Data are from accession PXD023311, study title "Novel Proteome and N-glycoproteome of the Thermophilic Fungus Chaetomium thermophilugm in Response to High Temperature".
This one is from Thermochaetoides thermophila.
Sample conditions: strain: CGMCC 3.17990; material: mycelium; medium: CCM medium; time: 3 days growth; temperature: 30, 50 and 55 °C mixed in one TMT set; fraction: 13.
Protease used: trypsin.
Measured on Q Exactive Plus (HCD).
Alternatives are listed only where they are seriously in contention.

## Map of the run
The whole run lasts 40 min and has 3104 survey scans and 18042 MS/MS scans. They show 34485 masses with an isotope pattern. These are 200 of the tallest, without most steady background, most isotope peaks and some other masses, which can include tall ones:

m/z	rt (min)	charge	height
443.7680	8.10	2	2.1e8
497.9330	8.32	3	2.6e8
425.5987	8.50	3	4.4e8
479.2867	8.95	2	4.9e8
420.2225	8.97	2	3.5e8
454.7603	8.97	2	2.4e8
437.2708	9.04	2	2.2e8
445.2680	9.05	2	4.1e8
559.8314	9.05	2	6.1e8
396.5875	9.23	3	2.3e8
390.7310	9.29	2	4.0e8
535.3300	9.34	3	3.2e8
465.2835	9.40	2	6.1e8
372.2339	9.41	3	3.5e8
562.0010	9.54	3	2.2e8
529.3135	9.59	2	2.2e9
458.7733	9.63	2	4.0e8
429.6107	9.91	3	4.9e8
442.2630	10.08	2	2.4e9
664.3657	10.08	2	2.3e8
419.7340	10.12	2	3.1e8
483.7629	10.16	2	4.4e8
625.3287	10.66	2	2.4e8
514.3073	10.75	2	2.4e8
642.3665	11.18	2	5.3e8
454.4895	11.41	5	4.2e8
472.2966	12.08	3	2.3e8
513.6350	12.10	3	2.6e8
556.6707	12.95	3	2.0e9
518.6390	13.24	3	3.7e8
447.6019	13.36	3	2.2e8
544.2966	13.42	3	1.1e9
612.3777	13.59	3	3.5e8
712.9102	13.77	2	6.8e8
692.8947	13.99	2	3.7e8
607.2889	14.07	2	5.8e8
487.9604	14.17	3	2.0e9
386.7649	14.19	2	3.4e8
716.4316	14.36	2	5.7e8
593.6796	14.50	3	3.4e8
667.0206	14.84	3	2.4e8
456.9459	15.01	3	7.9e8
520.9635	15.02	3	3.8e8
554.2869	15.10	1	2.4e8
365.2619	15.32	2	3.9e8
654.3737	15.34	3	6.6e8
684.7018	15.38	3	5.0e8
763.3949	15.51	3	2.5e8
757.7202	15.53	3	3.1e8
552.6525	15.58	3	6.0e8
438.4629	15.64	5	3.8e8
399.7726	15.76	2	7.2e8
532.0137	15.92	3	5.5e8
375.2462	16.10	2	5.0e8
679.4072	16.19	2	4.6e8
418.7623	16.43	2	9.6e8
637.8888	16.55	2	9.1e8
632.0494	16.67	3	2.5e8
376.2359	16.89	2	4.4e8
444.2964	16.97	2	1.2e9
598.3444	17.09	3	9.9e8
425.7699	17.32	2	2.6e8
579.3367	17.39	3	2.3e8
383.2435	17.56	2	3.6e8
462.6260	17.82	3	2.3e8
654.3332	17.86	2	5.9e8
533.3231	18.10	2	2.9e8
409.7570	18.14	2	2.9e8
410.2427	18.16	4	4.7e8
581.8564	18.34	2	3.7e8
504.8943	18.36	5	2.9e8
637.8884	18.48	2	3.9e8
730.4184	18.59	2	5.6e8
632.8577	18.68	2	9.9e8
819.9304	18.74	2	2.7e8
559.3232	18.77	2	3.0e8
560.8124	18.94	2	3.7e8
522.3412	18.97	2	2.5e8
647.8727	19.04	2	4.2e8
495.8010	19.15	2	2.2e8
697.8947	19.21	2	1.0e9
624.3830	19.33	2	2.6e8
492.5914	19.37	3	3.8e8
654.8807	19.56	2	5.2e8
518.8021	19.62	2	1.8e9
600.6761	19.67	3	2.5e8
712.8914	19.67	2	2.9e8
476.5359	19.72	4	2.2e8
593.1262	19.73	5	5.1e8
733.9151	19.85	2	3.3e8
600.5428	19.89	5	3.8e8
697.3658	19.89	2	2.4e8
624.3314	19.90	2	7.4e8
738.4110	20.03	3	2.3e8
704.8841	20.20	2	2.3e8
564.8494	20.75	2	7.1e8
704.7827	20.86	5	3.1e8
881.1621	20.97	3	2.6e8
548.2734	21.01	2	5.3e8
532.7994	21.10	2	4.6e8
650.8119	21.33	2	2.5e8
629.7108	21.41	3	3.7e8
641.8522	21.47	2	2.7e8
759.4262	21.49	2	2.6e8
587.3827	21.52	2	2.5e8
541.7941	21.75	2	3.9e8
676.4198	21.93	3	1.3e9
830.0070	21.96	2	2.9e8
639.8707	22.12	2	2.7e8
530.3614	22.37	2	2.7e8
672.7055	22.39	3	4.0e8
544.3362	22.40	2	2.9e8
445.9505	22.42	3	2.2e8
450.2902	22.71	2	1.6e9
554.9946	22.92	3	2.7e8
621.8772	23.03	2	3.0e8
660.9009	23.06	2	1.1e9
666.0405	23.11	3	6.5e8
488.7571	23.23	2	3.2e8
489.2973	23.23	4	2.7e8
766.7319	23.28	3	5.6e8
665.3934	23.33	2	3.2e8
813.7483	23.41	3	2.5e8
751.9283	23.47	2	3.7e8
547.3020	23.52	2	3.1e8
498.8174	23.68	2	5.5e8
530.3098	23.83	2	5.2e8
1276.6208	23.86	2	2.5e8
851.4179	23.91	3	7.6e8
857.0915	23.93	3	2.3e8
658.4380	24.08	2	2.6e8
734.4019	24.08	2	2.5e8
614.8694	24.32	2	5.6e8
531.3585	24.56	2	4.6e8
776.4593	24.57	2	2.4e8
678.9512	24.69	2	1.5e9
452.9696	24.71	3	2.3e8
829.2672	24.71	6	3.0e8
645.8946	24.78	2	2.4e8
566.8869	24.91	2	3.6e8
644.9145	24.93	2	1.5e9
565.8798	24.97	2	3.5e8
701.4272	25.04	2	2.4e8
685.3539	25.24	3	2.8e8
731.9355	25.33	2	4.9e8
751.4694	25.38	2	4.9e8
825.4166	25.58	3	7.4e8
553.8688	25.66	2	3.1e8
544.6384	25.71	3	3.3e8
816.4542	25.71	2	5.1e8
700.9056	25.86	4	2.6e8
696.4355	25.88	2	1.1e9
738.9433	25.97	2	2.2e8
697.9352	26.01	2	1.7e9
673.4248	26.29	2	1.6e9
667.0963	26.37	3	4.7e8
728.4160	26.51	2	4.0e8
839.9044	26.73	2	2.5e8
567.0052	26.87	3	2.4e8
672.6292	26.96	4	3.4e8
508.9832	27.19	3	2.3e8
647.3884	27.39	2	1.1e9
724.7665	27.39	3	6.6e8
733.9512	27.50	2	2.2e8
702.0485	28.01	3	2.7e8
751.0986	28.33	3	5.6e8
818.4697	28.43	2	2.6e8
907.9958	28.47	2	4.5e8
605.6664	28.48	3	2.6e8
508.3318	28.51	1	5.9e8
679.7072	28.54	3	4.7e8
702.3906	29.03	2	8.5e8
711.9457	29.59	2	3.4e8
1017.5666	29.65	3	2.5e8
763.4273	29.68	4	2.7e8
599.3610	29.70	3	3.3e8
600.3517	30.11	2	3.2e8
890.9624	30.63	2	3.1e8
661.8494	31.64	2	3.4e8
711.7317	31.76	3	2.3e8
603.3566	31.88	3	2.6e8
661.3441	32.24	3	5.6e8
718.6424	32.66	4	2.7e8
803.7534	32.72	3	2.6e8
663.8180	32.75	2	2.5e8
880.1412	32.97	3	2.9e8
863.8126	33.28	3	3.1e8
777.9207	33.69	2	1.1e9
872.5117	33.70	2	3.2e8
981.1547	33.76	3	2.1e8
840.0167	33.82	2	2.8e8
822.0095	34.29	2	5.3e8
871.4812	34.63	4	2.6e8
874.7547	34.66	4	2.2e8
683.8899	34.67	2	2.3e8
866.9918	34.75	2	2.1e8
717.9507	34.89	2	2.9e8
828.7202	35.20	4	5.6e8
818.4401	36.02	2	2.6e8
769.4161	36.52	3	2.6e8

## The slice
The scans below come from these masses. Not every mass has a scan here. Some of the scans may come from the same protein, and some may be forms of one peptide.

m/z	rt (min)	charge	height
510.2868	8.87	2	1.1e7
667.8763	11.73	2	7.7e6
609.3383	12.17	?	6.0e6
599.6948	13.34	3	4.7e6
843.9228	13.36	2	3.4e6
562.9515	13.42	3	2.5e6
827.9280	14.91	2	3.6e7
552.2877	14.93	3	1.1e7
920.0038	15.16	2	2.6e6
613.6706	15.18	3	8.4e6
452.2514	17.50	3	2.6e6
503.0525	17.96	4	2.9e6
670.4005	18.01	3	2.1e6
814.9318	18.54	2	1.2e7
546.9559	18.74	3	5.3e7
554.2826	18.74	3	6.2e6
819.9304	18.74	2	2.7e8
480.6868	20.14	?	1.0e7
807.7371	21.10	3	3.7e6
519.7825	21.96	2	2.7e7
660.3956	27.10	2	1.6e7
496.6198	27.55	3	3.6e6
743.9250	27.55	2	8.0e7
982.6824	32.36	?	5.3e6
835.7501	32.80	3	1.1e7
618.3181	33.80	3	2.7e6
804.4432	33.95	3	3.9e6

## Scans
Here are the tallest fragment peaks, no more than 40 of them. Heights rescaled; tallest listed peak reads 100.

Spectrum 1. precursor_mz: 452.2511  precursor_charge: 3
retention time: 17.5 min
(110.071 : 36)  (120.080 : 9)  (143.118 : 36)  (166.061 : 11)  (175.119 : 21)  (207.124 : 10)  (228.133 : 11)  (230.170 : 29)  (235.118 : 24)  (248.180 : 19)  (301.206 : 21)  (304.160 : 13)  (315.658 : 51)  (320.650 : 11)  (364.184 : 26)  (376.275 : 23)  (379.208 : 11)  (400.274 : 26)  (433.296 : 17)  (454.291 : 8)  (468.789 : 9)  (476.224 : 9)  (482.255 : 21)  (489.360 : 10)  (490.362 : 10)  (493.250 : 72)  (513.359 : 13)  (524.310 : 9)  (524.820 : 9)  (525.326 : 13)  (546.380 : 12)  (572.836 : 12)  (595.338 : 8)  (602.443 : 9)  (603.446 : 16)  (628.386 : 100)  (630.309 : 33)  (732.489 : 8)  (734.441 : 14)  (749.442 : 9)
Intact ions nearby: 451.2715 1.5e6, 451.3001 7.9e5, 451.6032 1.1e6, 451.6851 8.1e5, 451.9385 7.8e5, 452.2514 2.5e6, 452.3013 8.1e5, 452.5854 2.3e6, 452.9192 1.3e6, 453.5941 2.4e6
Marked peaks: y1 +R (175.12), y3 +FG (379.21), y4 +N (493.25), y5 +H (630.31), y5++ (315.66), y6++ +P (364.18), b1 +[TMT6plex]-A (301.21), b2 +V (400.27), b3 +L (513.36), b4 +D (628.39), y4-NH3 (476.22), int PH-CO (207.12), int PH (235.12), immonium H (110.07), immonium F (120.08), cleaved tag (230.17)
Match: [TMT6plex]-AVLDPHNFGR 0.99
From: cellulase (CTHT_0055880, G0SC45, Chaetomium thermophilum)

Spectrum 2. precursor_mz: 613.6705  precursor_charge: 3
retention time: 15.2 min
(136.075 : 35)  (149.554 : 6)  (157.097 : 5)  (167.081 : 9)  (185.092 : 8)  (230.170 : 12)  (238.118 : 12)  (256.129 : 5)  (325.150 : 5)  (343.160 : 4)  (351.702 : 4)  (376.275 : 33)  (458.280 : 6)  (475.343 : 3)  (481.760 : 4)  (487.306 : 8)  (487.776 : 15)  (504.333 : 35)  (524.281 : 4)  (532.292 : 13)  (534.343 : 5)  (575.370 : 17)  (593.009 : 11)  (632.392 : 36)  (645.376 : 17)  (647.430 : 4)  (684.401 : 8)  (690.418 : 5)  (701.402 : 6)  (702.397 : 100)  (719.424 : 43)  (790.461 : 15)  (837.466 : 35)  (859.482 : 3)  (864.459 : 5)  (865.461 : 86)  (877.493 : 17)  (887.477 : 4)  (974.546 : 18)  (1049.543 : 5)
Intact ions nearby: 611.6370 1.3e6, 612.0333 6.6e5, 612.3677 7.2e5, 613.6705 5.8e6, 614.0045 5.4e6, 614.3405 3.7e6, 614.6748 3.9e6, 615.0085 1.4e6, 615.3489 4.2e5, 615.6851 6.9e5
Marked peaks: y1 +K[TMT6plex] (376.28), y2 +Q (504.33), y3 +A (575.37), y4 +G (632.39), y5 +S (719.42), y6 +A (790.46), y7 +S (877.49), y8 +P (974.55), y8++ (487.78), b3 +[TMT6plex]-NST (532.29), b4 +L (645.38), b5 +G (702.40), b6 +Y (865.46), b8 +PS (1049.54), y2-NH3 (487.31), y5-NH3++ (351.70), y7-H2O (859.48), a6 (837.47), int PS-CO (157.10), int PS-H2O (167.08), int PS (185.09), int PSA-H2O (238.12), int PSA (256.13), int PSAS (343.16), immonium Y (136.08), cleaved tag (230.17)
Match: [TMT6plex]-NSTLGYPSASGAQK[TMT6plex] 0.99
From: SH3 domain-containing protein (CTHT_0010590, G0S0M9, Chaetomium thermophilum)

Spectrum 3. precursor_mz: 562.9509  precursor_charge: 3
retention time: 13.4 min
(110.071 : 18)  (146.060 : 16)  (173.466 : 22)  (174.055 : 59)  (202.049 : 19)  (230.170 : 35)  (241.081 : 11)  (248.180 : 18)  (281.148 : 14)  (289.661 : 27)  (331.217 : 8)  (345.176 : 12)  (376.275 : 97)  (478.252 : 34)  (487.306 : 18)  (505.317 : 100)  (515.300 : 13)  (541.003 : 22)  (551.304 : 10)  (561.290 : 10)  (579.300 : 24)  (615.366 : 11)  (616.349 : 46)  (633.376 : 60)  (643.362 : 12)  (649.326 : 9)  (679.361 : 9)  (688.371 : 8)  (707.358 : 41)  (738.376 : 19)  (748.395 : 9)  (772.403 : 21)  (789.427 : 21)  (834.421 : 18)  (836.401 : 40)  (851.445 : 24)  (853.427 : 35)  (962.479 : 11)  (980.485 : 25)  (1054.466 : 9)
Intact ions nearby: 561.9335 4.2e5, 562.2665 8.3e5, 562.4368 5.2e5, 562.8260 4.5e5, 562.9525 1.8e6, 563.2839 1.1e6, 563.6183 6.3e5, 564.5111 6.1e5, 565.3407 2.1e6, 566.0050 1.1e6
Marked peaks: y1 +K[TMT6plex] (376.28), y2 +E (505.32), y3 +Q (633.38), y4 +W[Dioxidation] (851.45), y5 +E (980.49), b1 +[TMT6plex]-T (331.22), b2 +M[Oxidation] (478.25), b3 +T (579.30), b4 +Q (707.36), b5 +E (836.40), b6 +W[Dioxidation] (1054.47), y2-H2O (487.31), y3-H2O (615.37), y3-NH3 (616.35), y4-NH3 (834.42), y5-H2O (962.48), b3-CH4SO (515.30), b3-H2O (561.29), b4-CH4SO (643.36), b5-CH4SO (772.40), a3 (551.30), a4 (679.36), cleaved tag (230.17)
Match: [TMT6plex]-TM[Oxidation]TQEW[Dioxidation]QEK[TMT6plex] 0.90
From: Cytochrome c oxidase polypeptide V (CTHT_0001220, G0RZ05, Chaetomium thermophilum)

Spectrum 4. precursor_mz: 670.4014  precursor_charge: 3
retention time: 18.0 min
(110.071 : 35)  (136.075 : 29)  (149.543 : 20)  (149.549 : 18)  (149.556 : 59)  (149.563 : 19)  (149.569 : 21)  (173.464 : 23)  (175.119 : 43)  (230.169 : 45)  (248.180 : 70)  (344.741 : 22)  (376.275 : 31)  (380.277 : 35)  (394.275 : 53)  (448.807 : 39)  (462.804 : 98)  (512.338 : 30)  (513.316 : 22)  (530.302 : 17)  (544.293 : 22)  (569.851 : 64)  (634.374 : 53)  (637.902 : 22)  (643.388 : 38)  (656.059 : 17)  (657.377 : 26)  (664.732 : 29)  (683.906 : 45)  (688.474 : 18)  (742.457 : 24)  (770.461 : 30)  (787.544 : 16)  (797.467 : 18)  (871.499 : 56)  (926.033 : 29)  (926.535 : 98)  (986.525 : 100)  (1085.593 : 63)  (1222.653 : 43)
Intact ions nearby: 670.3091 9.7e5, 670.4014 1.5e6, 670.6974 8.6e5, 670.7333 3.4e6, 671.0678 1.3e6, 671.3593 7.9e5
Marked peaks: y1 +R (175.12), y5 (530.30), y6 +I (643.39), y7 +V (742.46), y8 +E (871.50), y9 +D (986.53), y10 +V (1085.59), y11 +H (1222.65), b2 +[TMT6plex]-K[TMT6plex]T (688.47), b2++ (344.74), b3 +V (787.54), b3++ (394.28), b4++ +H (462.80), b5++ +V (512.34), b6++ +D (569.85), b7++ +E (634.37), b8++ +V (683.91), b10++ +IN (797.47), immonium H (110.07), cleaved tag (230.17)
Match: [TMT6plex]-K[TMT6plex]TVHVDEVINAGLR 0.99
From: Peptidase S54 rhomboid domain-containing protein (CTHT_0060150, G0SEY6, Chaetomium thermophilum)

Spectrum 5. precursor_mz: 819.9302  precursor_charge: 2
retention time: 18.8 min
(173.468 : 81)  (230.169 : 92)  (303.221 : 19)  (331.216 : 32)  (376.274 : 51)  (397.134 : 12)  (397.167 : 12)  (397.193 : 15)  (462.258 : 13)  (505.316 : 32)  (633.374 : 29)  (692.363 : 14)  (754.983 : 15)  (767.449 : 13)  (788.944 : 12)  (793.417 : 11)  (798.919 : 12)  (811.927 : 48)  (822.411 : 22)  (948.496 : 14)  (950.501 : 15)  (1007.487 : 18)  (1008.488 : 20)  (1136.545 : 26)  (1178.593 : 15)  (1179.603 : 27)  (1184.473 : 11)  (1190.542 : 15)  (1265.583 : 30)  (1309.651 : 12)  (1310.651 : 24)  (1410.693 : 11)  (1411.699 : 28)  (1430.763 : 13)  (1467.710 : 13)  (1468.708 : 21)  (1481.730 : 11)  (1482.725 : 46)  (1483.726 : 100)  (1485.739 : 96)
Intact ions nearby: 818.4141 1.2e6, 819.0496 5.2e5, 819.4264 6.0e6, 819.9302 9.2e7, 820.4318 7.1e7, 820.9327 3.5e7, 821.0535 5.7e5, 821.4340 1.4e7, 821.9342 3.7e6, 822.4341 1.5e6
Relative to scan 3, the neutral mass is about 47.99 Da lighter. Recurring here: scan 3's b1, y1, y2 and y3.
Marked peaks: y1 +K[TMT6plex] (376.27), y2 +E (505.32), y3 +Q (633.37), y5 +EW (948.50), b1 +[TMT6plex]-T (331.22), b2 +M (462.26), a1 (303.22), cleaved tag (230.17)
Match: [TMT6plex]-TMTQEWQEK[TMT6plex] 0.99
From: Cytochrome c oxidase polypeptide V (CTHT_0001220, G0RZ05, Chaetomium thermophilum)

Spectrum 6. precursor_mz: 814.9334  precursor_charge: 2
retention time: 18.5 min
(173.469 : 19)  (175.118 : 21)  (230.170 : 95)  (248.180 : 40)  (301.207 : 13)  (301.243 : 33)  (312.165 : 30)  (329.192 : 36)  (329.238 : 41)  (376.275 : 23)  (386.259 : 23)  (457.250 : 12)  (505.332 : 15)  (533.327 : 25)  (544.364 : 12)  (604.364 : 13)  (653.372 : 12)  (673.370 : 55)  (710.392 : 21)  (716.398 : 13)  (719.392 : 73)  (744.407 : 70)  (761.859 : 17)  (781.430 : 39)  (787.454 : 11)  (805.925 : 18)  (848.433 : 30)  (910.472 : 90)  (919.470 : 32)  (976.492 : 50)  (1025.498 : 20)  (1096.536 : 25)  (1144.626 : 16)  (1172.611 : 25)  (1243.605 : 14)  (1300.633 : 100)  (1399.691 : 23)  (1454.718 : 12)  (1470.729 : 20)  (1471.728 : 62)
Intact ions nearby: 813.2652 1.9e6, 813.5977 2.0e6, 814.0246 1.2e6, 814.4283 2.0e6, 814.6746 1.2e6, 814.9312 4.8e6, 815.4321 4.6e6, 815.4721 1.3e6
Marked peaks: y1 +R (175.12), y3 +PG (329.19), y4 +Q (457.25), y6 +PV (653.37), y7 +G (710.39), y8 +A (781.43), y9 +E (910.47), y10 +D (1025.50), y11 +A (1096.54), y12 +F (1243.61), y13 +G (1300.63), b1 +[TMT6plex]-V (329.24), b2 +G (386.26), b3 +F (533.33), b4 +A (604.36), b5 +D (719.39), b6 +E (848.43), b7 +A (919.47), b8 +G (976.49), b10 +PV (1172.61), y3-NH3 (312.17), a1 (301.24), a3 (505.33), precursor-H2O++ (805.93), cleaved tag (230.17)
Match: [TMT6plex]-VGFADEAGPVQPGR 0.99
From: PH domain-containing protein (CTHT_0009680, G0S0E0, Chaetomium thermophilum)

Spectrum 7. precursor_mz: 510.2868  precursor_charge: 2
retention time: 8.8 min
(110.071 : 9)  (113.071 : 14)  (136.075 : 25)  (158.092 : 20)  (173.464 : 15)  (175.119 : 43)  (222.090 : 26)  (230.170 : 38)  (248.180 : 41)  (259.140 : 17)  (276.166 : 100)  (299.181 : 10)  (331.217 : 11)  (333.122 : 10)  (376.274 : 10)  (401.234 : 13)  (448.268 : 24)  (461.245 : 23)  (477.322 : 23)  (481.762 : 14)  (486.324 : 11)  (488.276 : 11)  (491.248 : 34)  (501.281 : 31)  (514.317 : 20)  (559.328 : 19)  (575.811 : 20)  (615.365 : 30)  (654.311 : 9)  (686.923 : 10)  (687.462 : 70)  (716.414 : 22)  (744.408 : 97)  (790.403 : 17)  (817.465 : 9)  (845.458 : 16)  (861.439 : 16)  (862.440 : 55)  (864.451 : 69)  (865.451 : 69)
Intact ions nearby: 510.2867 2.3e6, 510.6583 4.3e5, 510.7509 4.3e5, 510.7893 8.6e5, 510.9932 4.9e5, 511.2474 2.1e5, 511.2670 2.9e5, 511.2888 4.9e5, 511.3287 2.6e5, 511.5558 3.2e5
Marked peaks: y1 +R (175.12), y2 +T (276.17), b2 +[TMT6plex]-GN (401.23), b3 +L (514.32), b4 +T (615.37), b5 +E (744.41), b6 +T (845.46), y1-NH3 (158.09), y2-NH3 (259.14), a3 (486.32), a5 (716.41), a6 (817.47), precursor-H2O++ (501.28), cleaved tag (230.17)
Match: [TMT6plex]-GNLTETR 0.99
From: Chloride channel protein (CTHT_0034700, G0S6F2, Chaetomium thermophilum)

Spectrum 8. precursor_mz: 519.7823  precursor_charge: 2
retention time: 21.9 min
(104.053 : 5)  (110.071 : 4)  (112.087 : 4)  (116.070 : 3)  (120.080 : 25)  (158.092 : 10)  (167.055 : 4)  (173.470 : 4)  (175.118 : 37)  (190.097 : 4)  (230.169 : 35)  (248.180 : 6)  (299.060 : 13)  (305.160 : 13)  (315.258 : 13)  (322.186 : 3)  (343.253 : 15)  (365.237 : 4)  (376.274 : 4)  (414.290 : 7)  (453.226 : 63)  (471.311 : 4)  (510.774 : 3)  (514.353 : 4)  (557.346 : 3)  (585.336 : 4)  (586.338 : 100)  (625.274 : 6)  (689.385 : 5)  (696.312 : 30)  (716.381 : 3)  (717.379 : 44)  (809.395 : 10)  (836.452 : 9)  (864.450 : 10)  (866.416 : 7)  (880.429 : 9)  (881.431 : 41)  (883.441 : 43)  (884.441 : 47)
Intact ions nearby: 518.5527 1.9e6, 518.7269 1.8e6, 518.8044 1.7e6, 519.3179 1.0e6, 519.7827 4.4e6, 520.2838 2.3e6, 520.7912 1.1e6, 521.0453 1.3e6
Marked peaks: y1 +R (175.12), y2 +F (322.19), y3 +M (453.23), y5 +GD (625.27), y6 +A (696.31), b1 +[TMT6plex]-I (343.25), b2 +A (414.29), b3 +G (471.31), b4 +D (586.34), b5 +M (717.38), b6 +F (864.45), y1-NH3 (158.09), y2-NH3 (305.16), a1 (315.26), a5 (689.39), a6 (836.45), precursor-H2O++ (510.77), immonium M (104.05), immonium R-NH3 (112.09), immonium F (120.08), cleaved tag (230.17)
Match: [TMT6plex]-IAGDMFR 0.99
From: Putative mitochondrial succinate-fumarate transporter protein (CTHT_0021790, G0S3M5, Chaetomium thermophilum)

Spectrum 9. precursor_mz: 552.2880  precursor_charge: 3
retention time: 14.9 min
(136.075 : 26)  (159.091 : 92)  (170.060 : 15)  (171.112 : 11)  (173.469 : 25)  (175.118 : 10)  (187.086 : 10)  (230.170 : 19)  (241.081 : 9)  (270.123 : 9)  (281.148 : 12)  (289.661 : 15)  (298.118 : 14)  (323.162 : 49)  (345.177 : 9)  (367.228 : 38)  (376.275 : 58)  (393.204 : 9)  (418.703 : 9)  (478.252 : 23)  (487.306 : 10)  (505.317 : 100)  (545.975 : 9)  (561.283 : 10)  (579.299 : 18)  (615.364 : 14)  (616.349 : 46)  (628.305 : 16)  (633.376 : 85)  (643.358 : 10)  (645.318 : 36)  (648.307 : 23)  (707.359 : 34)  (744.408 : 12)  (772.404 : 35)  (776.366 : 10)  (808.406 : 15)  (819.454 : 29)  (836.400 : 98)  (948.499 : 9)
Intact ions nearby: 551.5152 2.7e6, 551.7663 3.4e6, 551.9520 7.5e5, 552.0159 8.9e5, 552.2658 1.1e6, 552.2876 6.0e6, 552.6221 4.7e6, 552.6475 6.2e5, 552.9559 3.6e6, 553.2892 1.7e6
Relative to scan 5, the neutral mass is about 16.00 Da heavier. The peaks in common include that scan's y1, y2, y3 and y5. Shifted by that mass: scan 5's b2 to 478.25.
Marked peaks: y1 +K[TMT6plex] (376.28), y2 +E (505.32), y3 +Q (633.38), y4 +W (819.45), y5 +E (948.50), y7+++ +TQ (393.20), b2 +[TMT6plex]-TM[Oxidation] (478.25), b3 +T (579.30), b4 +Q (707.36), b5 +E (836.40), y2-H2O (487.31), y3-H2O (615.36), y3-NH3 (616.35), b4-CH4SO (643.36), b5-CH4SO (772.40), a5 (808.41), immonium W (159.09), cleaved tag (230.17)
Match: [TMT6plex]-TM[Oxidation]TQEWQEK[TMT6plex] 0.99
From: Cytochrome c oxidase polypeptide V (CTHT_0001220, G0RZ05, Chaetomium thermophilum)

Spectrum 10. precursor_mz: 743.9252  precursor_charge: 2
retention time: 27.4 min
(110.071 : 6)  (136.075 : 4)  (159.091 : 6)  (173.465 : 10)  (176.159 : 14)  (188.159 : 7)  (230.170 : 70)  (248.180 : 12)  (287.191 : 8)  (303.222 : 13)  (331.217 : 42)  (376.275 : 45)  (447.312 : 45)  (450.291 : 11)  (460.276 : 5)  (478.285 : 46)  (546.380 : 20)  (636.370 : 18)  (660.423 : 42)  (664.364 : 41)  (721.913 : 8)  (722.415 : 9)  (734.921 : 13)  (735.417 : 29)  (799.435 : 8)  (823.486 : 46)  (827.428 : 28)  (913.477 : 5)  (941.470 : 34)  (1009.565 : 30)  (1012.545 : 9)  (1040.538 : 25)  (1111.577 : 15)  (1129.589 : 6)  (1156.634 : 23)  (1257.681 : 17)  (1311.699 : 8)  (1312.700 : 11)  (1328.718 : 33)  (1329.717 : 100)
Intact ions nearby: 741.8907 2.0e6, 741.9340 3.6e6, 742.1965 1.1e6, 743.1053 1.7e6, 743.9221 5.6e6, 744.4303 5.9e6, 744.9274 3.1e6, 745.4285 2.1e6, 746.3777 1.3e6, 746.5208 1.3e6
Marked peaks: y1 +K[TMT6plex] (376.28), y2 +A (447.31), y3 +V (546.38), y4 +N (660.42), y5 +Y (823.49), y6 +W (1009.57), y7 +F (1156.63), b1 +[TMT6plex]-T (331.22), b2 +F (478.29), b3 +W (664.36), b4 +Y (827.43), b5 +N (941.47), b6 +V (1040.54), b7 +A (1111.58), b2-H2O (460.28), a1 (303.22), a2 (450.29), a3 (636.37), a4 (799.44), a5 (913.48), a6 (1012.55), precursor-H2O++ (734.92), precursor-NH3++ (735.42), immonium Y (136.08), immonium W (159.09), cleaved tag (230.17)
Match: [TMT6plex]-TFWYNVAK[TMT6plex] 0.99
From: cellulase (CTHT_0055880, G0SC45, Chaetomium thermophilum)

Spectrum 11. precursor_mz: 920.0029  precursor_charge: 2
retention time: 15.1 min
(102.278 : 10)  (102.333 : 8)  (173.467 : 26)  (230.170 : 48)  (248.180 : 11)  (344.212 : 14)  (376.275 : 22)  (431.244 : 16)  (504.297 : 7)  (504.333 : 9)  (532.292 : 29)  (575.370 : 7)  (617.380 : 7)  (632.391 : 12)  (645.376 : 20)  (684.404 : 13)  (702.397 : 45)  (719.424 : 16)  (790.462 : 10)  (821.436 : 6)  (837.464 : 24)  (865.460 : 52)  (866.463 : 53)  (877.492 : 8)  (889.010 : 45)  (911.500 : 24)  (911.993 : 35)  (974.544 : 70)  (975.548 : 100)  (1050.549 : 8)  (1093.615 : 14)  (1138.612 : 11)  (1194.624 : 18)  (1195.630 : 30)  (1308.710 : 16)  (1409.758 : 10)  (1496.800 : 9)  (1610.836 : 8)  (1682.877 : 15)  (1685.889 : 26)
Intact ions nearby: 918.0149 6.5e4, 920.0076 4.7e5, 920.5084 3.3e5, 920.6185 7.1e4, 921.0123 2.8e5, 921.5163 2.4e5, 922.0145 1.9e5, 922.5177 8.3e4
Same neutral mass as scan 2, at another charge and at about the same time. The peaks in common include that scan's y1, y2, y3, y4, y5, y6, y7 and y8.
Marked peaks: y1 +K[TMT6plex] (376.28), y2 +Q (504.33), y3 +A (575.37), y4 +G (632.39), y5 +S (719.42), y6 +A (790.46), y7 +S (877.49), y8 +P (974.54), y10 +GY (1194.62), b1 +[TMT6plex]-N (344.21), b2 +S (431.24), b3 +T (532.29), b4 +L (645.38), b5 +G (702.40), b6 +Y (865.46), a3 (504.30), a4 (617.38), a6 (837.46), cleaved tag (230.17), b6 isotope (866.46)
Match: [TMT6plex]-NSTLGYPSASGAQK[TMT6plex] 0.99
From: SH3 domain-containing protein (CTHT_0010590, G0S0M9, Chaetomium thermophilum)

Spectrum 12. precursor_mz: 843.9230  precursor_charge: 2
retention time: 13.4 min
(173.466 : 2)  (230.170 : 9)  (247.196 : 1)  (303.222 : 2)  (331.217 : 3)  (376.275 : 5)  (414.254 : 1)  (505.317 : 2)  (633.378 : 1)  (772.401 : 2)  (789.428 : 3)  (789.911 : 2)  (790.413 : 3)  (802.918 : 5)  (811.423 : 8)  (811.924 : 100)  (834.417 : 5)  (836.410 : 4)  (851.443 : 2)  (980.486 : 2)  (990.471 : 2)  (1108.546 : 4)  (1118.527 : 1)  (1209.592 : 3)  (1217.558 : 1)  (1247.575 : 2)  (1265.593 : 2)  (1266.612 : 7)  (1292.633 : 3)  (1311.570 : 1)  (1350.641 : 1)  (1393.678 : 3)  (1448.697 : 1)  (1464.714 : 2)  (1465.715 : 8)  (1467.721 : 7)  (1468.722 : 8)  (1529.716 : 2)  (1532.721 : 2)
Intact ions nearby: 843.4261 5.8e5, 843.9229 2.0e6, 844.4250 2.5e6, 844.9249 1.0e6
Same neutral mass as scan 3, at another charge and at about the same time. Shared peaks include that scan's b1, y1, y2, y3, y4 and y5.
Marked peaks: y1 +K[TMT6plex] (376.28), y2 +E (505.32), y3 +Q (633.38), y4 +W[Dioxidation] (851.44), y5 +E (980.49), y6 +Q (1108.55), y7 +T (1209.59), b1 +[TMT6plex]-T (331.22), b8 (1311.57), y4-NH3 (834.42), y8-CH4SO (1292.63), b2-CH4SO (414.25), b5-CH4SO (772.40), b6-CH4SO (990.47), b7-CH4SO (1118.53), b8-CH4SO (1247.58), a1 (303.22), precursor-CH4SO++ (811.92), cleaved tag (230.17)
Match: [TMT6plex]-TM[Oxidation]TQEW[Dioxidation]QEK[TMT6plex] 0.90
From: Cytochrome c oxidase polypeptide V (CTHT_0001220, G0RZ05, Chaetomium thermophilum)

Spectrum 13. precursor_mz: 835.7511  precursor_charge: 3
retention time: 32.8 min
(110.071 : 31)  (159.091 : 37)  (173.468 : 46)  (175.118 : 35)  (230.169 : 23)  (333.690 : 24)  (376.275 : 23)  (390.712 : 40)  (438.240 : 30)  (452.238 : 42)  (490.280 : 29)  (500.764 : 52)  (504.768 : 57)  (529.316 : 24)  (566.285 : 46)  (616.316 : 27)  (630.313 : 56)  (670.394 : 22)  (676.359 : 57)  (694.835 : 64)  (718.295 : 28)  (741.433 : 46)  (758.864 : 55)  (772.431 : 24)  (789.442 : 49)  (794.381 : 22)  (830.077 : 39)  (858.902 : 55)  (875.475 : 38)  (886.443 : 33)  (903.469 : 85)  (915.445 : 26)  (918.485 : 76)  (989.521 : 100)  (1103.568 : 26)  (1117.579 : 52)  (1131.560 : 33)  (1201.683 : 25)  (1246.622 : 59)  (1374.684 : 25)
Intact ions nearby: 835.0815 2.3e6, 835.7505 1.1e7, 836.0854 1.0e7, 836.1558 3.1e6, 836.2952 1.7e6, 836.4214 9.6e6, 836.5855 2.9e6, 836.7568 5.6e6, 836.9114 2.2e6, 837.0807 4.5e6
Marked peaks: y1 +R (175.12), y4 +MAL (490.28), y5 +W (676.36), y6 +L (789.44), y7 +E (918.49), y8 +A (989.52), y9 +Q (1117.58), y10 +E (1246.62), y11 +Q (1374.68), b4 (772.43), b5 +M (903.47), b5++ (452.24), b6++ +P (500.76), b7 +M (1131.56), b7++ (566.29), b8++ +Q (630.31), b9++ +E (694.84), b10++ +Q (758.86), b11++ +A (794.38), b12++ +E (858.90), b13++ +L (915.45), b5-NH3 (886.44), a5 (875.48), a7 (1103.57), precursor-NH3+++ (830.08), immonium W (159.09), cleaved tag (230.17)
Match: [TMT6plex]-RWEAMPMQEQAELWMALR 0.99
From: Cytochrome c oxidase polypeptide V (CTHT_0001220, G0RZ05, Chaetomium thermophilum)

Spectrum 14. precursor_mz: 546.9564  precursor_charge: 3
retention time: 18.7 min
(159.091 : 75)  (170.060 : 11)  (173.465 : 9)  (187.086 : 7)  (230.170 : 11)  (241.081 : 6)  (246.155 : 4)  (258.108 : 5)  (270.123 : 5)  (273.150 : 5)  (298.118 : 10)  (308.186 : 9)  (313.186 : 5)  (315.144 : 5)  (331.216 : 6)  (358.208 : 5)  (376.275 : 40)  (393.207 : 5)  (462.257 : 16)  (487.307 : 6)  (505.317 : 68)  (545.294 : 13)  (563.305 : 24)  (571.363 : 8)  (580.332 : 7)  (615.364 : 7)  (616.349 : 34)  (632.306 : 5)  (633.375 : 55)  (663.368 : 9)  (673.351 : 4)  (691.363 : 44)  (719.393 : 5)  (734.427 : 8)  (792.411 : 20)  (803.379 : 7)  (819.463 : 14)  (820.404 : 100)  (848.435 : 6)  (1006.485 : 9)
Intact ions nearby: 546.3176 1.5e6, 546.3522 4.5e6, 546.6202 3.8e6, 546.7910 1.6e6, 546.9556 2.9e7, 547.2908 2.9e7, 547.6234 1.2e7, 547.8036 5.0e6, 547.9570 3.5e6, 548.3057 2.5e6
Same neutral mass as scan 5, at another charge and at about the same time. Recurring here: scan 5's b1, b2, y1, y2 and y3.
Marked peaks: y1 +K[TMT6plex] (376.28), y2 +E (505.32), y3 +Q (633.38), y7+++ (393.21), b1 +[TMT6plex]-T (331.22), b2 +M (462.26), b3 +T (563.31), b4 +Q (691.36), b5 +E (820.40), b6 +W (1006.49), y2-H2O (487.31), y3-H2O (615.36), y3-NH3 (616.35), y3-H2O++ (308.19), b3-H2O (545.29), b4-H2O (673.35), b5-NH3 (803.38), a4 (663.37), a5 (792.41), int QE (258.11), int WQ (315.14), immonium W (159.09), cleaved tag (230.17)
Match: [TMT6plex]-TMTQEWQEK[TMT6plex] 0.99
From: Cytochrome c oxidase polypeptide V (CTHT_0001220, G0RZ05, Chaetomium thermophilum)

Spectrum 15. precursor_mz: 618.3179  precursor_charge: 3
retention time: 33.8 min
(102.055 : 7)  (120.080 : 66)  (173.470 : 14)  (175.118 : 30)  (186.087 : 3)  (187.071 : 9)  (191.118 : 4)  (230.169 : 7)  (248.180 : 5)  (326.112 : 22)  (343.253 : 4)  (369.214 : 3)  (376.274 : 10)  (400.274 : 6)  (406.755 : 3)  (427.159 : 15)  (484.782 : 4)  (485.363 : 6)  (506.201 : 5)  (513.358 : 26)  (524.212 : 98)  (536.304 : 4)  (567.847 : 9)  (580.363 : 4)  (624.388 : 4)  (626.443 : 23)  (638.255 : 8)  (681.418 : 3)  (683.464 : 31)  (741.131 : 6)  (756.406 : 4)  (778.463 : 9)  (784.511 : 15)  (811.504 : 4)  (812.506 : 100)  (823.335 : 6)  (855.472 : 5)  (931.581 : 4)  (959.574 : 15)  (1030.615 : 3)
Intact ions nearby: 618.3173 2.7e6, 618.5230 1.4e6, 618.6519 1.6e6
Marked peaks: y1 +R (175.12), y2 +C[Trioxidation] (326.11), y3 +T (427.16), y4 +P (524.21), y5 +N (638.26), y8 +GGA (823.34), b1 +[TMT6plex]-L (343.25), b2 +G (400.27), b3 +I (513.36), b4 +L (626.44), b5 +G (683.46), b6 +E (812.51), b7 +F (959.57), b8 +A (1030.62), y4-H2O (506.20), a3 (485.36), a6 (784.51), a7 (931.58), int AN (186.09), int GE (187.07), immonium E (102.06), immonium F (120.08), cleaved tag (230.17)
Match: [TMT6plex]-LGILGEFAGGANPTC[Trioxidation]R 0.90
From: cellulase (CTHT_0055880, G0SC45, Chaetomium thermophilum)

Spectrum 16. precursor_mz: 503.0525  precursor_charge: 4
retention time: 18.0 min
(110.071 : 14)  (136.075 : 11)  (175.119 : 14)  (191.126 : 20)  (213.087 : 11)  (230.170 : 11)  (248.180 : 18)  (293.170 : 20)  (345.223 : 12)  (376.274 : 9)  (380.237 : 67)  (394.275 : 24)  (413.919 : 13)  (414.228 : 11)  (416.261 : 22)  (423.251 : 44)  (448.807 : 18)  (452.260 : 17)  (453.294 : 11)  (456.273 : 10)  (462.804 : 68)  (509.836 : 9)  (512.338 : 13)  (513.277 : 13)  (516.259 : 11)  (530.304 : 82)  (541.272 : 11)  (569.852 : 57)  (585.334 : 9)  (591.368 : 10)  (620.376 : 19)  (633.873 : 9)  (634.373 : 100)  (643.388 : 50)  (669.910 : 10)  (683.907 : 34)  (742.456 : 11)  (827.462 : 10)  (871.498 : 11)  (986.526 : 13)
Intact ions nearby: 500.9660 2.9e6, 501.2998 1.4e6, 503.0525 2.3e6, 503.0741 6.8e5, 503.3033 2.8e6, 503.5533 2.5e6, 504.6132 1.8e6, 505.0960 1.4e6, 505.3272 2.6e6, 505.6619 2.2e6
The same neutral mass as scan 4, in a different charge state and at about the same time. The peaks in common include scan 4's b7++, b8++, y1, y5, y6, y7, y8 and y9.
Marked peaks: y1 +R (175.12), y3 +GL (345.22), y4 +A (416.26), y5 +N (530.30), y6 +I (643.39), y7 +V (742.46), y8 +E (871.50), y9 +D (986.53), b3++ +[TMT6plex]-K[TMT6plex]TV (394.28), b4++ +H (462.80), b5++ +V (512.34), b6++ +D (569.85), b6+++ (380.24), b7++ +E (634.37), b7+++ (423.25), b8++ +V (683.91), b8+++ (456.27), y5-NH3 (513.28), immonium H (110.07), cleaved tag (230.17)
Match: [TMT6plex]-K[TMT6plex]TVHVDEVINAGLR 0.99
From: Peptidase S54 rhomboid domain-containing protein (CTHT_0060150, G0SEY6, Chaetomium thermophilum)

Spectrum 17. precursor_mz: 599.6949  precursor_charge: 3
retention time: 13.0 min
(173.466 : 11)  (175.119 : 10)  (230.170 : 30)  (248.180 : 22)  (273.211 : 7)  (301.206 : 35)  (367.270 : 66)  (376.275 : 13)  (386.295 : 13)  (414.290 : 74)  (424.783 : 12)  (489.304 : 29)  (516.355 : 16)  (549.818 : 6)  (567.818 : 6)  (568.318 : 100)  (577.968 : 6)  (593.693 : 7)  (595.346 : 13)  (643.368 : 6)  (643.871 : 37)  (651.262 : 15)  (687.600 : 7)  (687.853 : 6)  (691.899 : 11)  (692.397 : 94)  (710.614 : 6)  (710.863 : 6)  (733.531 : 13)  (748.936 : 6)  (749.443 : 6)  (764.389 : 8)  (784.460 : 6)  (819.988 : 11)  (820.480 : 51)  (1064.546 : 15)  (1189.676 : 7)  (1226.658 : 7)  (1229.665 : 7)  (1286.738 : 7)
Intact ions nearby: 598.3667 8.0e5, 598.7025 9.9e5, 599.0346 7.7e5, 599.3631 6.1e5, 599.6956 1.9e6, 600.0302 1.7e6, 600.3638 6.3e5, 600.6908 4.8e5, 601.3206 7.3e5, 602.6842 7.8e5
Marked peaks: y1 +K[TMT6plex] (376.28), y2 +K[TMT6plex] (733.53), y2++ (367.27), y3++ +N[Deamidated] (424.78), y4++ +E (489.30), y6 +PD (1189.68), y6++ (595.35), y7 +P (1286.74), y7++ (643.87), y8++ +P (692.40), y9++ +L (748.94), b1 +[TMT6plex]-A (301.21), b2 +L (414.29), b6 (820.48), b8 +EN[Deamidated] (1064.55), a1 (273.21), a2 (386.30), precursor-H2O+++ (593.69), int PPPDEN[Deamidated] (651.26), cleaved tag (230.17), y9++ isotope (749.44)
Match: [TMT6plex]-ALPPPDEN[Deamidated]K[TMT6plex]K[TMT6plex] 0.99
From: Cytochrome c oxidase polypeptide V (CTHT_0001220, G0RZ05, Chaetomium thermophilum)

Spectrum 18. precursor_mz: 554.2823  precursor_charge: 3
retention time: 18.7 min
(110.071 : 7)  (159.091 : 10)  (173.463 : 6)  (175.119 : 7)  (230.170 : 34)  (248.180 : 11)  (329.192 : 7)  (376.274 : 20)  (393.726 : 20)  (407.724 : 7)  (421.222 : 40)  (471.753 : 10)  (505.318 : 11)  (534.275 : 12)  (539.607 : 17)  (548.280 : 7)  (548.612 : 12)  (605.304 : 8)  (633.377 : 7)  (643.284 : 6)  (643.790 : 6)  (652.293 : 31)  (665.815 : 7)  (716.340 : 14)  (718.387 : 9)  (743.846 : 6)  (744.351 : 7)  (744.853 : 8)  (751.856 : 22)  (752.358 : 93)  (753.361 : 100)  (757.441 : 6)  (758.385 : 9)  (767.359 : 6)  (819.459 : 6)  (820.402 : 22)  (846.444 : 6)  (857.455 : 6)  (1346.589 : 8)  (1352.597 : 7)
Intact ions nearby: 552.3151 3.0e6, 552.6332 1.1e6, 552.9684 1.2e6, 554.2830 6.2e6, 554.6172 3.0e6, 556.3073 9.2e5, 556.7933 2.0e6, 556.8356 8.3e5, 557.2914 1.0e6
Marked peaks: y1 +K[TMT6plex] (376.27), y2 +E (505.32), y3 +Q (633.38), y4 +W (819.46), y8++ (665.82), precursor-H2O+++ (548.28), precursor-NH3+++ (548.61), immonium W (159.09), cleaved tag (230.17)
Match: [TMT6plex]-TMTQEWQEK[TMT6plex], carrying a sodium ion in place of a proton (+21.982 Da) at an undetermined site 0.40; alternatively something else 0.60
From: Cytochrome c oxidase polypeptide V (CTHT_0001220, G0RZ05, Chaetomium thermophilum), if the peptide is right

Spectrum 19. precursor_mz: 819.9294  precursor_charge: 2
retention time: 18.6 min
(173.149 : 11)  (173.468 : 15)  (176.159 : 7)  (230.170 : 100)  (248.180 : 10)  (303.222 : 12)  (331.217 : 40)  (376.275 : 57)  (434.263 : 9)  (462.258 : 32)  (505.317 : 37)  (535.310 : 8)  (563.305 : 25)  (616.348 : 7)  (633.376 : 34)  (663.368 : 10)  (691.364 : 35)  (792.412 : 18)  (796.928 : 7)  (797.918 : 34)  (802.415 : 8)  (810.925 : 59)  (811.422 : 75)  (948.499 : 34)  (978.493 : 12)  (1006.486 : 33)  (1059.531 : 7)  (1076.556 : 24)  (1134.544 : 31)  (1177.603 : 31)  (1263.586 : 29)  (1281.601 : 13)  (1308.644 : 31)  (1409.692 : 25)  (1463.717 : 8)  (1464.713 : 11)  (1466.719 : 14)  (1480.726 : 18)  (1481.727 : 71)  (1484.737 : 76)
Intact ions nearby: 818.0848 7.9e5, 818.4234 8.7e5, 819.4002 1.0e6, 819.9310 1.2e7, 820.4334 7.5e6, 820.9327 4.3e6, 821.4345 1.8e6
Same precursor as scan 5 and at about the same time. Shared peaks include scan 5's b1, b2, y1, y2, y3 and y5.
Marked peaks: y1 +K[TMT6plex] (376.28), y2 +E (505.32), y3 +Q (633.38), y5 +EW (948.50), y6 +Q (1076.56), y7 +T (1177.60), y8 +M (1308.64), b1 +[TMT6plex]-T (331.22), b2 +M (462.26), b3 +T (563.31), b4 +Q (691.36), b6 +EW (1006.49), b7 +Q (1134.54), b8 +E (1263.59), y3-NH3 (616.35), y6-NH3 (1059.53), a1 (303.22), a2 (434.26), a3 (535.31), a4 (663.37), a6 (978.49), precursor-H2O++ (810.93), precursor-NH3++ (811.42), cleaved tag (230.17)
Match: [TMT6plex]-TMTQEWQEK[TMT6plex] 0.99
From: Cytochrome c oxidase polypeptide V (CTHT_0001220, G0RZ05, Chaetomium thermophilum)

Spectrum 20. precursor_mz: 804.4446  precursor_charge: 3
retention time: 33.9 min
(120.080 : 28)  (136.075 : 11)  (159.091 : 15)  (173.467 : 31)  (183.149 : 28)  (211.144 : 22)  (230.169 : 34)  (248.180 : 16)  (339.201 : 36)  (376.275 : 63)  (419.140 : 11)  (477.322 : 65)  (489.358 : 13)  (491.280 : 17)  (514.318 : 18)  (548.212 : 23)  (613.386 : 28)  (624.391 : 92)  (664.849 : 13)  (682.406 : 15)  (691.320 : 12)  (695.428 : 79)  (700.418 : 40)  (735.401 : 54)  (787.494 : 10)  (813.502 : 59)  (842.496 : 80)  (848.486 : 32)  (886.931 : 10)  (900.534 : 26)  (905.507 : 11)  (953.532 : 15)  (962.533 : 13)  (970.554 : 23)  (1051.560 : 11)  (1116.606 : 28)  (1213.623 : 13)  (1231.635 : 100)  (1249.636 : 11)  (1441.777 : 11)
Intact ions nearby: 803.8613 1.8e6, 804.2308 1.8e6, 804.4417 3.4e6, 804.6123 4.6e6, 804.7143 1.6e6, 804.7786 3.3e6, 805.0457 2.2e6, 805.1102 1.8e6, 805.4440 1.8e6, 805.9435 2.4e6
Marked peaks: y1 +K[TMT6plex] (376.28), y2 +T (477.32), y3 +F (624.39), y4 +A (695.43), y5 +F (842.50), y6 +Q (970.55), b3 +[TMT6plex]-GLN (514.32), b4 +V (613.39), b5 +S (700.42), b6 +L (813.50), b7 +S (900.53), b9 +TD (1116.61), b10 +D (1231.64), b12 +PL (1441.78), y6-NH3 (953.53), b5-H2O (682.41), b10-H2O (1213.62), int PL-CO (183.15), int PL (211.14), int PLQ (339.20), int STDD (419.14), immonium F (120.08), cleaved tag (230.17)
Match: [TMT6plex]-GLNVSLSTDDPLQFAFTK[TMT6plex] 0.99
From: AMP deaminase (CTHT_0003200, G0RZJ7, Chaetomium thermophilum)

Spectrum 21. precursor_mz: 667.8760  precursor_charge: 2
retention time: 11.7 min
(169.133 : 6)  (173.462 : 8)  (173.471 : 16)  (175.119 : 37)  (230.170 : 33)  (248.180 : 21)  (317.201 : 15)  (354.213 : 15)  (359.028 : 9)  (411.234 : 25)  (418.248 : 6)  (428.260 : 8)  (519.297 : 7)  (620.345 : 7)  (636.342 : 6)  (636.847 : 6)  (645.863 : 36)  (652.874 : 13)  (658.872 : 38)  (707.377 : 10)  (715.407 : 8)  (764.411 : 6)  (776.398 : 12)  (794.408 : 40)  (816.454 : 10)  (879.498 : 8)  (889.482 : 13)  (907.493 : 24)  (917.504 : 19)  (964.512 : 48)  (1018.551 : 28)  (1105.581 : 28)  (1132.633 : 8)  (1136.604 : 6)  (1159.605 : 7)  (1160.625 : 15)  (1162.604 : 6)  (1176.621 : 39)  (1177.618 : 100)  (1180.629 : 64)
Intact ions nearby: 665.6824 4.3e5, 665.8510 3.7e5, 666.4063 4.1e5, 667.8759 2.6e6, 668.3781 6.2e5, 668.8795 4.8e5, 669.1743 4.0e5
Marked peaks: y1 +R (175.12), y4 +GPV (428.26), y7 +SSI (715.41), y8 +T (816.45), y9 +T (917.50), y10 +T (1018.55), b1 +[TMT6plex]-S (317.20), b2 +T (418.25), b3 +T (519.30), b4 +T (620.35), b5 +S (707.38), b6 +S (794.41), b7 +I (907.49), b8 +G (964.51), b10 +PV (1160.63), y3-NH3 (354.21), y4-NH3 (411.23), b6-H2O (776.40), b7-H2O (889.48), a7 (879.50), a10 (1132.63), precursor-H2O++ (658.87), cleaved tag (230.17)
Match: [TMT6plex]-STTTSSIGPVR 0.99
From: C2H2-type domain-containing protein (CTHT_0049900, G0SBD8, Chaetomium thermophilum)

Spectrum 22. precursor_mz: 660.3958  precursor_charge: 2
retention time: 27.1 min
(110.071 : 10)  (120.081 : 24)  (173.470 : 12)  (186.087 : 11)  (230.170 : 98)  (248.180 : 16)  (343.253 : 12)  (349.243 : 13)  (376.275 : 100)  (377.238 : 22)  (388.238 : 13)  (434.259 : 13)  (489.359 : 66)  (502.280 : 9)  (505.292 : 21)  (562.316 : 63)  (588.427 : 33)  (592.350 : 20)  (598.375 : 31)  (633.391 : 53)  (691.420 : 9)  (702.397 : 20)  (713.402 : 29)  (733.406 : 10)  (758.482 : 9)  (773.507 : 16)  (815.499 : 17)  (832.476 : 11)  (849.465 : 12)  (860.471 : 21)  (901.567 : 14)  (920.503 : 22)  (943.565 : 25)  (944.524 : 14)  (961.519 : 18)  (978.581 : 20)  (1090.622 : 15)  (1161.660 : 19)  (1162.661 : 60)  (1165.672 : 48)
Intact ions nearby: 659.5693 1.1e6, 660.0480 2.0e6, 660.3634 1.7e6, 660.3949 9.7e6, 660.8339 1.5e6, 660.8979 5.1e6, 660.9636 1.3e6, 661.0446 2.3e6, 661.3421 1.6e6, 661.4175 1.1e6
Marked peaks: y1 +K[TMT6plex] (376.28), y4 +VPW (758.48), y5 +G (815.50), y7 +GA (943.57), b1 +[TMT6plex]-F (377.24), b2 +G (434.26), b3 +A (505.29), b4 +G (562.32), b7 +VPW (944.52), a1 (349.24), int GAG (186.09), immonium F (120.08), cleaved tag (230.17)
Match: [TMT6plex]-FGAGVPWK[TMT6plex] 0.98
From: PH domain-containing protein (CTHT_0009680, G0S0E0, Chaetomium thermophilum)

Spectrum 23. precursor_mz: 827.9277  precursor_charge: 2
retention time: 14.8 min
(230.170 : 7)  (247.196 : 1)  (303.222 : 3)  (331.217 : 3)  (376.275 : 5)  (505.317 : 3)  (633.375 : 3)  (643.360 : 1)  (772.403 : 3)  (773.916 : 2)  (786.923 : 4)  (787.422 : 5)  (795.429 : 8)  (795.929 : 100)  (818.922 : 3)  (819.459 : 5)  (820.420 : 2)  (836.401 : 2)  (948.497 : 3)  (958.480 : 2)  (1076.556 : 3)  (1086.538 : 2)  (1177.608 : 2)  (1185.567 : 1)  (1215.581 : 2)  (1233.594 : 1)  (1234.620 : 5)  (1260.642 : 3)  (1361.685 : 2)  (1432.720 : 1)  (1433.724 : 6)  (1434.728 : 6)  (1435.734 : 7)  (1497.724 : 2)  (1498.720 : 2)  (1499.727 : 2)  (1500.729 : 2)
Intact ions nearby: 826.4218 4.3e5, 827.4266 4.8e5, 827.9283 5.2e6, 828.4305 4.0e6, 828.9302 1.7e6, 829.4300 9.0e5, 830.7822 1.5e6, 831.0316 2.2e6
The same neutral mass as scan 9, at another charge and at about the same time. The peaks in common include that scan's b5, y1, y2, y3, y4 and y5.
Marked peaks: y1 +K[TMT6plex] (376.28), y2 +E (505.32), y3 +Q (633.38), y4 +W (819.46), y5 +E (948.50), y6 +Q (1076.56), y7 +T (1177.61), b1 +[TMT6plex]-T (331.22), b5 (836.40), y8-CH4SO (1260.64), b4-CH4SO (643.36), b5-CH4SO (772.40), b6-CH4SO (958.48), b7-CH4SO (1086.54), b8-CH4SO (1215.58), a1 (303.22), precursor-CH4SO++ (795.93), precursor-H2O++ (818.92), cleaved tag (230.17)
Match: [TMT6plex]-TM[Oxidation]TQEWQEK[TMT6plex] 0.99
From: Cytochrome c oxidase polypeptide V (CTHT_0001220, G0RZ05, Chaetomium thermophilum)

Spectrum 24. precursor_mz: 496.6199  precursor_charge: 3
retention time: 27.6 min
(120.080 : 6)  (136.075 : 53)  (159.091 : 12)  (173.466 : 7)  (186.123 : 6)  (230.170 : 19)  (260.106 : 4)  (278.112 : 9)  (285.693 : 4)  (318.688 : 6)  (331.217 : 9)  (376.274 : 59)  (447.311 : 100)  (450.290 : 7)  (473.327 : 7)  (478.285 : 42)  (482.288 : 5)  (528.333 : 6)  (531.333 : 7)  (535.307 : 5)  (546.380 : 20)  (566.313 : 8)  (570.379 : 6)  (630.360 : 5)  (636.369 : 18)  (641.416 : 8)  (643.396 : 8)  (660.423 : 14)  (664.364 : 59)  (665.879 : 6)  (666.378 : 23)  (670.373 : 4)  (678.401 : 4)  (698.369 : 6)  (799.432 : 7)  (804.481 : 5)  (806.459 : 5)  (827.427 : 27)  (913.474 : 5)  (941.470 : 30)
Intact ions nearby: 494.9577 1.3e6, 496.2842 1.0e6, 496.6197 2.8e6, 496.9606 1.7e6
Marked peaks: y1 +K[TMT6plex] (376.27), y2 +A (447.31), y3 +V (546.38), y4 +N (660.42), b1 +[TMT6plex]-T (331.22), b2 +F (478.29), b3 +W (664.36), b4 +Y (827.43), b5 +N (941.47), y4-NH3 (643.40), y5-NH3 (806.46), a2 (450.29), a3 (636.37), a4 (799.43), a5 (913.47), int YN (278.11), immonium F (120.08), immonium Y (136.08), immonium W (159.09), cleaved tag (230.17)
Match: [TMT6plex]-TFWYNVAK[TMT6plex] at M+1 0.99
From: cellulase (CTHT_0055880, G0SC45, Chaetomium thermophilum)

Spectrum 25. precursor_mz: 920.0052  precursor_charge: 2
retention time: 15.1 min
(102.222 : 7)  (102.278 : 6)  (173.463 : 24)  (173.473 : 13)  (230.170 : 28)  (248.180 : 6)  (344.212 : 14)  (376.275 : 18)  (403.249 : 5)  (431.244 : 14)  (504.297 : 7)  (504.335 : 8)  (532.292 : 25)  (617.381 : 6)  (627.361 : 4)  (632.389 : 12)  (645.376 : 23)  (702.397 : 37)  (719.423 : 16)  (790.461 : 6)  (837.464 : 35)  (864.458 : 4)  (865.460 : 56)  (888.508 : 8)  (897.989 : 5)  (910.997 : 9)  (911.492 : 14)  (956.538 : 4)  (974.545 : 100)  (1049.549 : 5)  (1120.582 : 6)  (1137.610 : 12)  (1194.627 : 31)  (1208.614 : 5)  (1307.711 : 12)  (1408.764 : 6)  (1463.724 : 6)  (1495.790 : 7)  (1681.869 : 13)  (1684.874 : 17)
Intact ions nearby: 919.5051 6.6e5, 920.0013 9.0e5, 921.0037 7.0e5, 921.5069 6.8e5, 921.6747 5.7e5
The same precursor as scan 11 and at about the same time. The peaks in common include that scan's b6, y1, y2, y4, y5, y6, y8 and y10.
Marked peaks: y1 +K[TMT6plex] (376.28), y2 +Q (504.34), y4 +GA (632.39), y5 +S (719.42), y6 +A (790.46), y8 +PS (974.55), y9 +Y (1137.61), y10 +G (1194.63), y11 +L (1307.71), y12 +T (1408.76), y13 +S (1495.79), b1 +[TMT6plex]-N (344.21), b2 +S (431.24), b3 +T (532.29), b4 +L (645.38), b5 +G (702.40), b6 +Y (865.46), b8 +PS (1049.55), b9 +A (1120.58), b13 (1463.72), y8-H2O (956.54), b4-H2O (627.36), a2 (403.25), a3 (504.30), a4 (617.38), a6 (837.46), precursor-H2O++ (911.00), precursor-NH3++ (911.49), cleaved tag (230.17)
Match: [TMT6plex]-NSTLGYPSASGAQK[TMT6plex] 0.99
From: SH3 domain-containing protein (CTHT_0010590, G0S0M9, Chaetomium thermophilum)

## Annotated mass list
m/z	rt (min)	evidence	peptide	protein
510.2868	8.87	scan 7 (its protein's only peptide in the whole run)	[TMT6plex]-GNLTETR	Chloride channel protein (G0S6F2) (rests on one peptide)
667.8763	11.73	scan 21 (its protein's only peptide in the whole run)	[TMT6plex]-STTTSSIGPVR	C2H2-type domain-containing protein (G0SBD8) (rests on one peptide)
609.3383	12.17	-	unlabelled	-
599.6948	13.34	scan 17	[TMT6plex]-ALPPPDEN[Deamidated]K[TMT6plex]K[TMT6plex]	Cytochrome c oxidase polypeptide V (G0RZ05)
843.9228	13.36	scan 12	[TMT6plex]-TM[Oxidation]TQEW[Dioxidation]QEK[TMT6plex]	Cytochrome c oxidase polypeptide V (G0RZ05)
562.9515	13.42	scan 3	[TMT6plex]-TM[Oxidation]TQEW[Dioxidation]QEK[TMT6plex]	Cytochrome c oxidase polypeptide V (G0RZ05)
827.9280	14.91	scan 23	[TMT6plex]-TM[Oxidation]TQEWQEK[TMT6plex]	Cytochrome c oxidase polypeptide V (G0RZ05)
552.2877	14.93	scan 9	[TMT6plex]-TM[Oxidation]TQEWQEK[TMT6plex]	Cytochrome c oxidase polypeptide V (G0RZ05)
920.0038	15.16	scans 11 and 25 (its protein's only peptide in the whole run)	[TMT6plex]-NSTLGYPSASGAQK[TMT6plex]	SH3 domain-containing protein (G0S0M9) (rests on one peptide)
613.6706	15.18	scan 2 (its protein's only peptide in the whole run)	[TMT6plex]-NSTLGYPSASGAQK[TMT6plex]	SH3 domain-containing protein (G0S0M9) (rests on one peptide)
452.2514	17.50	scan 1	[TMT6plex]-AVLDPHNFGR	cellulase (G0SC45)
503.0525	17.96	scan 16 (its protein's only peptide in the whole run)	[TMT6plex]-K[TMT6plex]TVHVDEVINAGLR	Peptidase S54 rhomboid domain-containing protein (G0SEY6) (rests on one peptide)
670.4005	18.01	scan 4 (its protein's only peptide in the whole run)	[TMT6plex]-K[TMT6plex]TVHVDEVINAGLR	Peptidase S54 rhomboid domain-containing protein (G0SEY6) (rests on one peptide)
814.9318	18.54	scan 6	[TMT6plex]-VGFADEAGPVQPGR	PH domain-containing protein (G0S0E0)
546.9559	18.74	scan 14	[TMT6plex]-TMTQEWQEK[TMT6plex]	Cytochrome c oxidase polypeptide V (G0RZ05)
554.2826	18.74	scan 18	[TMT6plex]-TMTQEWQEK[TMT6plex], carrying a sodium ion in place of a proton (+21.982 Da) at an undetermined site (only a guess)	Cytochrome c oxidase polypeptide V (G0RZ05), if the peptide is right
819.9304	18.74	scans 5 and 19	[TMT6plex]-TMTQEWQEK[TMT6plex]	Cytochrome c oxidase polypeptide V (G0RZ05)
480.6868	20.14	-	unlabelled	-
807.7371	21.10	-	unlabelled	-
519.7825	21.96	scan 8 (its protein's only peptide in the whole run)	[TMT6plex]-IAGDMFR	Putative mitochondrial succinate-fumarate transporter protein (G0S3M5) (rests on one peptide)
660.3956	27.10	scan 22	[TMT6plex]-FGAGVPWK[TMT6plex]	PH domain-containing protein (G0S0E0)
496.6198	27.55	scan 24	[TMT6plex]-TFWYNVAK[TMT6plex] at M+1	cellulase (G0SC45)
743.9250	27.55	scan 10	[TMT6plex]-TFWYNVAK[TMT6plex]	cellulase (G0SC45)
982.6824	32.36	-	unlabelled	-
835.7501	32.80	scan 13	[TMT6plex]-RWEAMPMQEQAELWMALR	Cytochrome c oxidase polypeptide V (G0RZ05)
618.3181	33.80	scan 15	[TMT6plex]-LGILGEFAGGANPTC[Trioxidation]R	cellulase (G0SC45)
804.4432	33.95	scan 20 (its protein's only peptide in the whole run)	[TMT6plex]-GLNVSLSTDDPLQFAFTK[TMT6plex]	AMP deaminase (G0RZJ7) (rests on one peptide)

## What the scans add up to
- Scans 1, 10, 15 and 24: 3 peptides of cellulase (CTHT_0055880, G0SC45, Chaetomium thermophilum). These scans cover residues 176-185, 199-206 and 323-338 of its 385 residues.
- Scans 3, 5, 9, 12, 13, 14, 17, 19 and 23: 3 peptides of Cytochrome c oxidase polypeptide V (CTHT_0001220, G0RZ05, Chaetomium thermophilum). These scans cover residues 39-56, 86-95 and 124-132 of its 166 residues. Scan 18 may belong here too.
- Scans 6 and 22: 2 peptides of PH domain-containing protein (CTHT_0009680, G0S0E0, Chaetomium thermophilum). These scans cover residues 337-344 and 578-591 of its 1393 residues.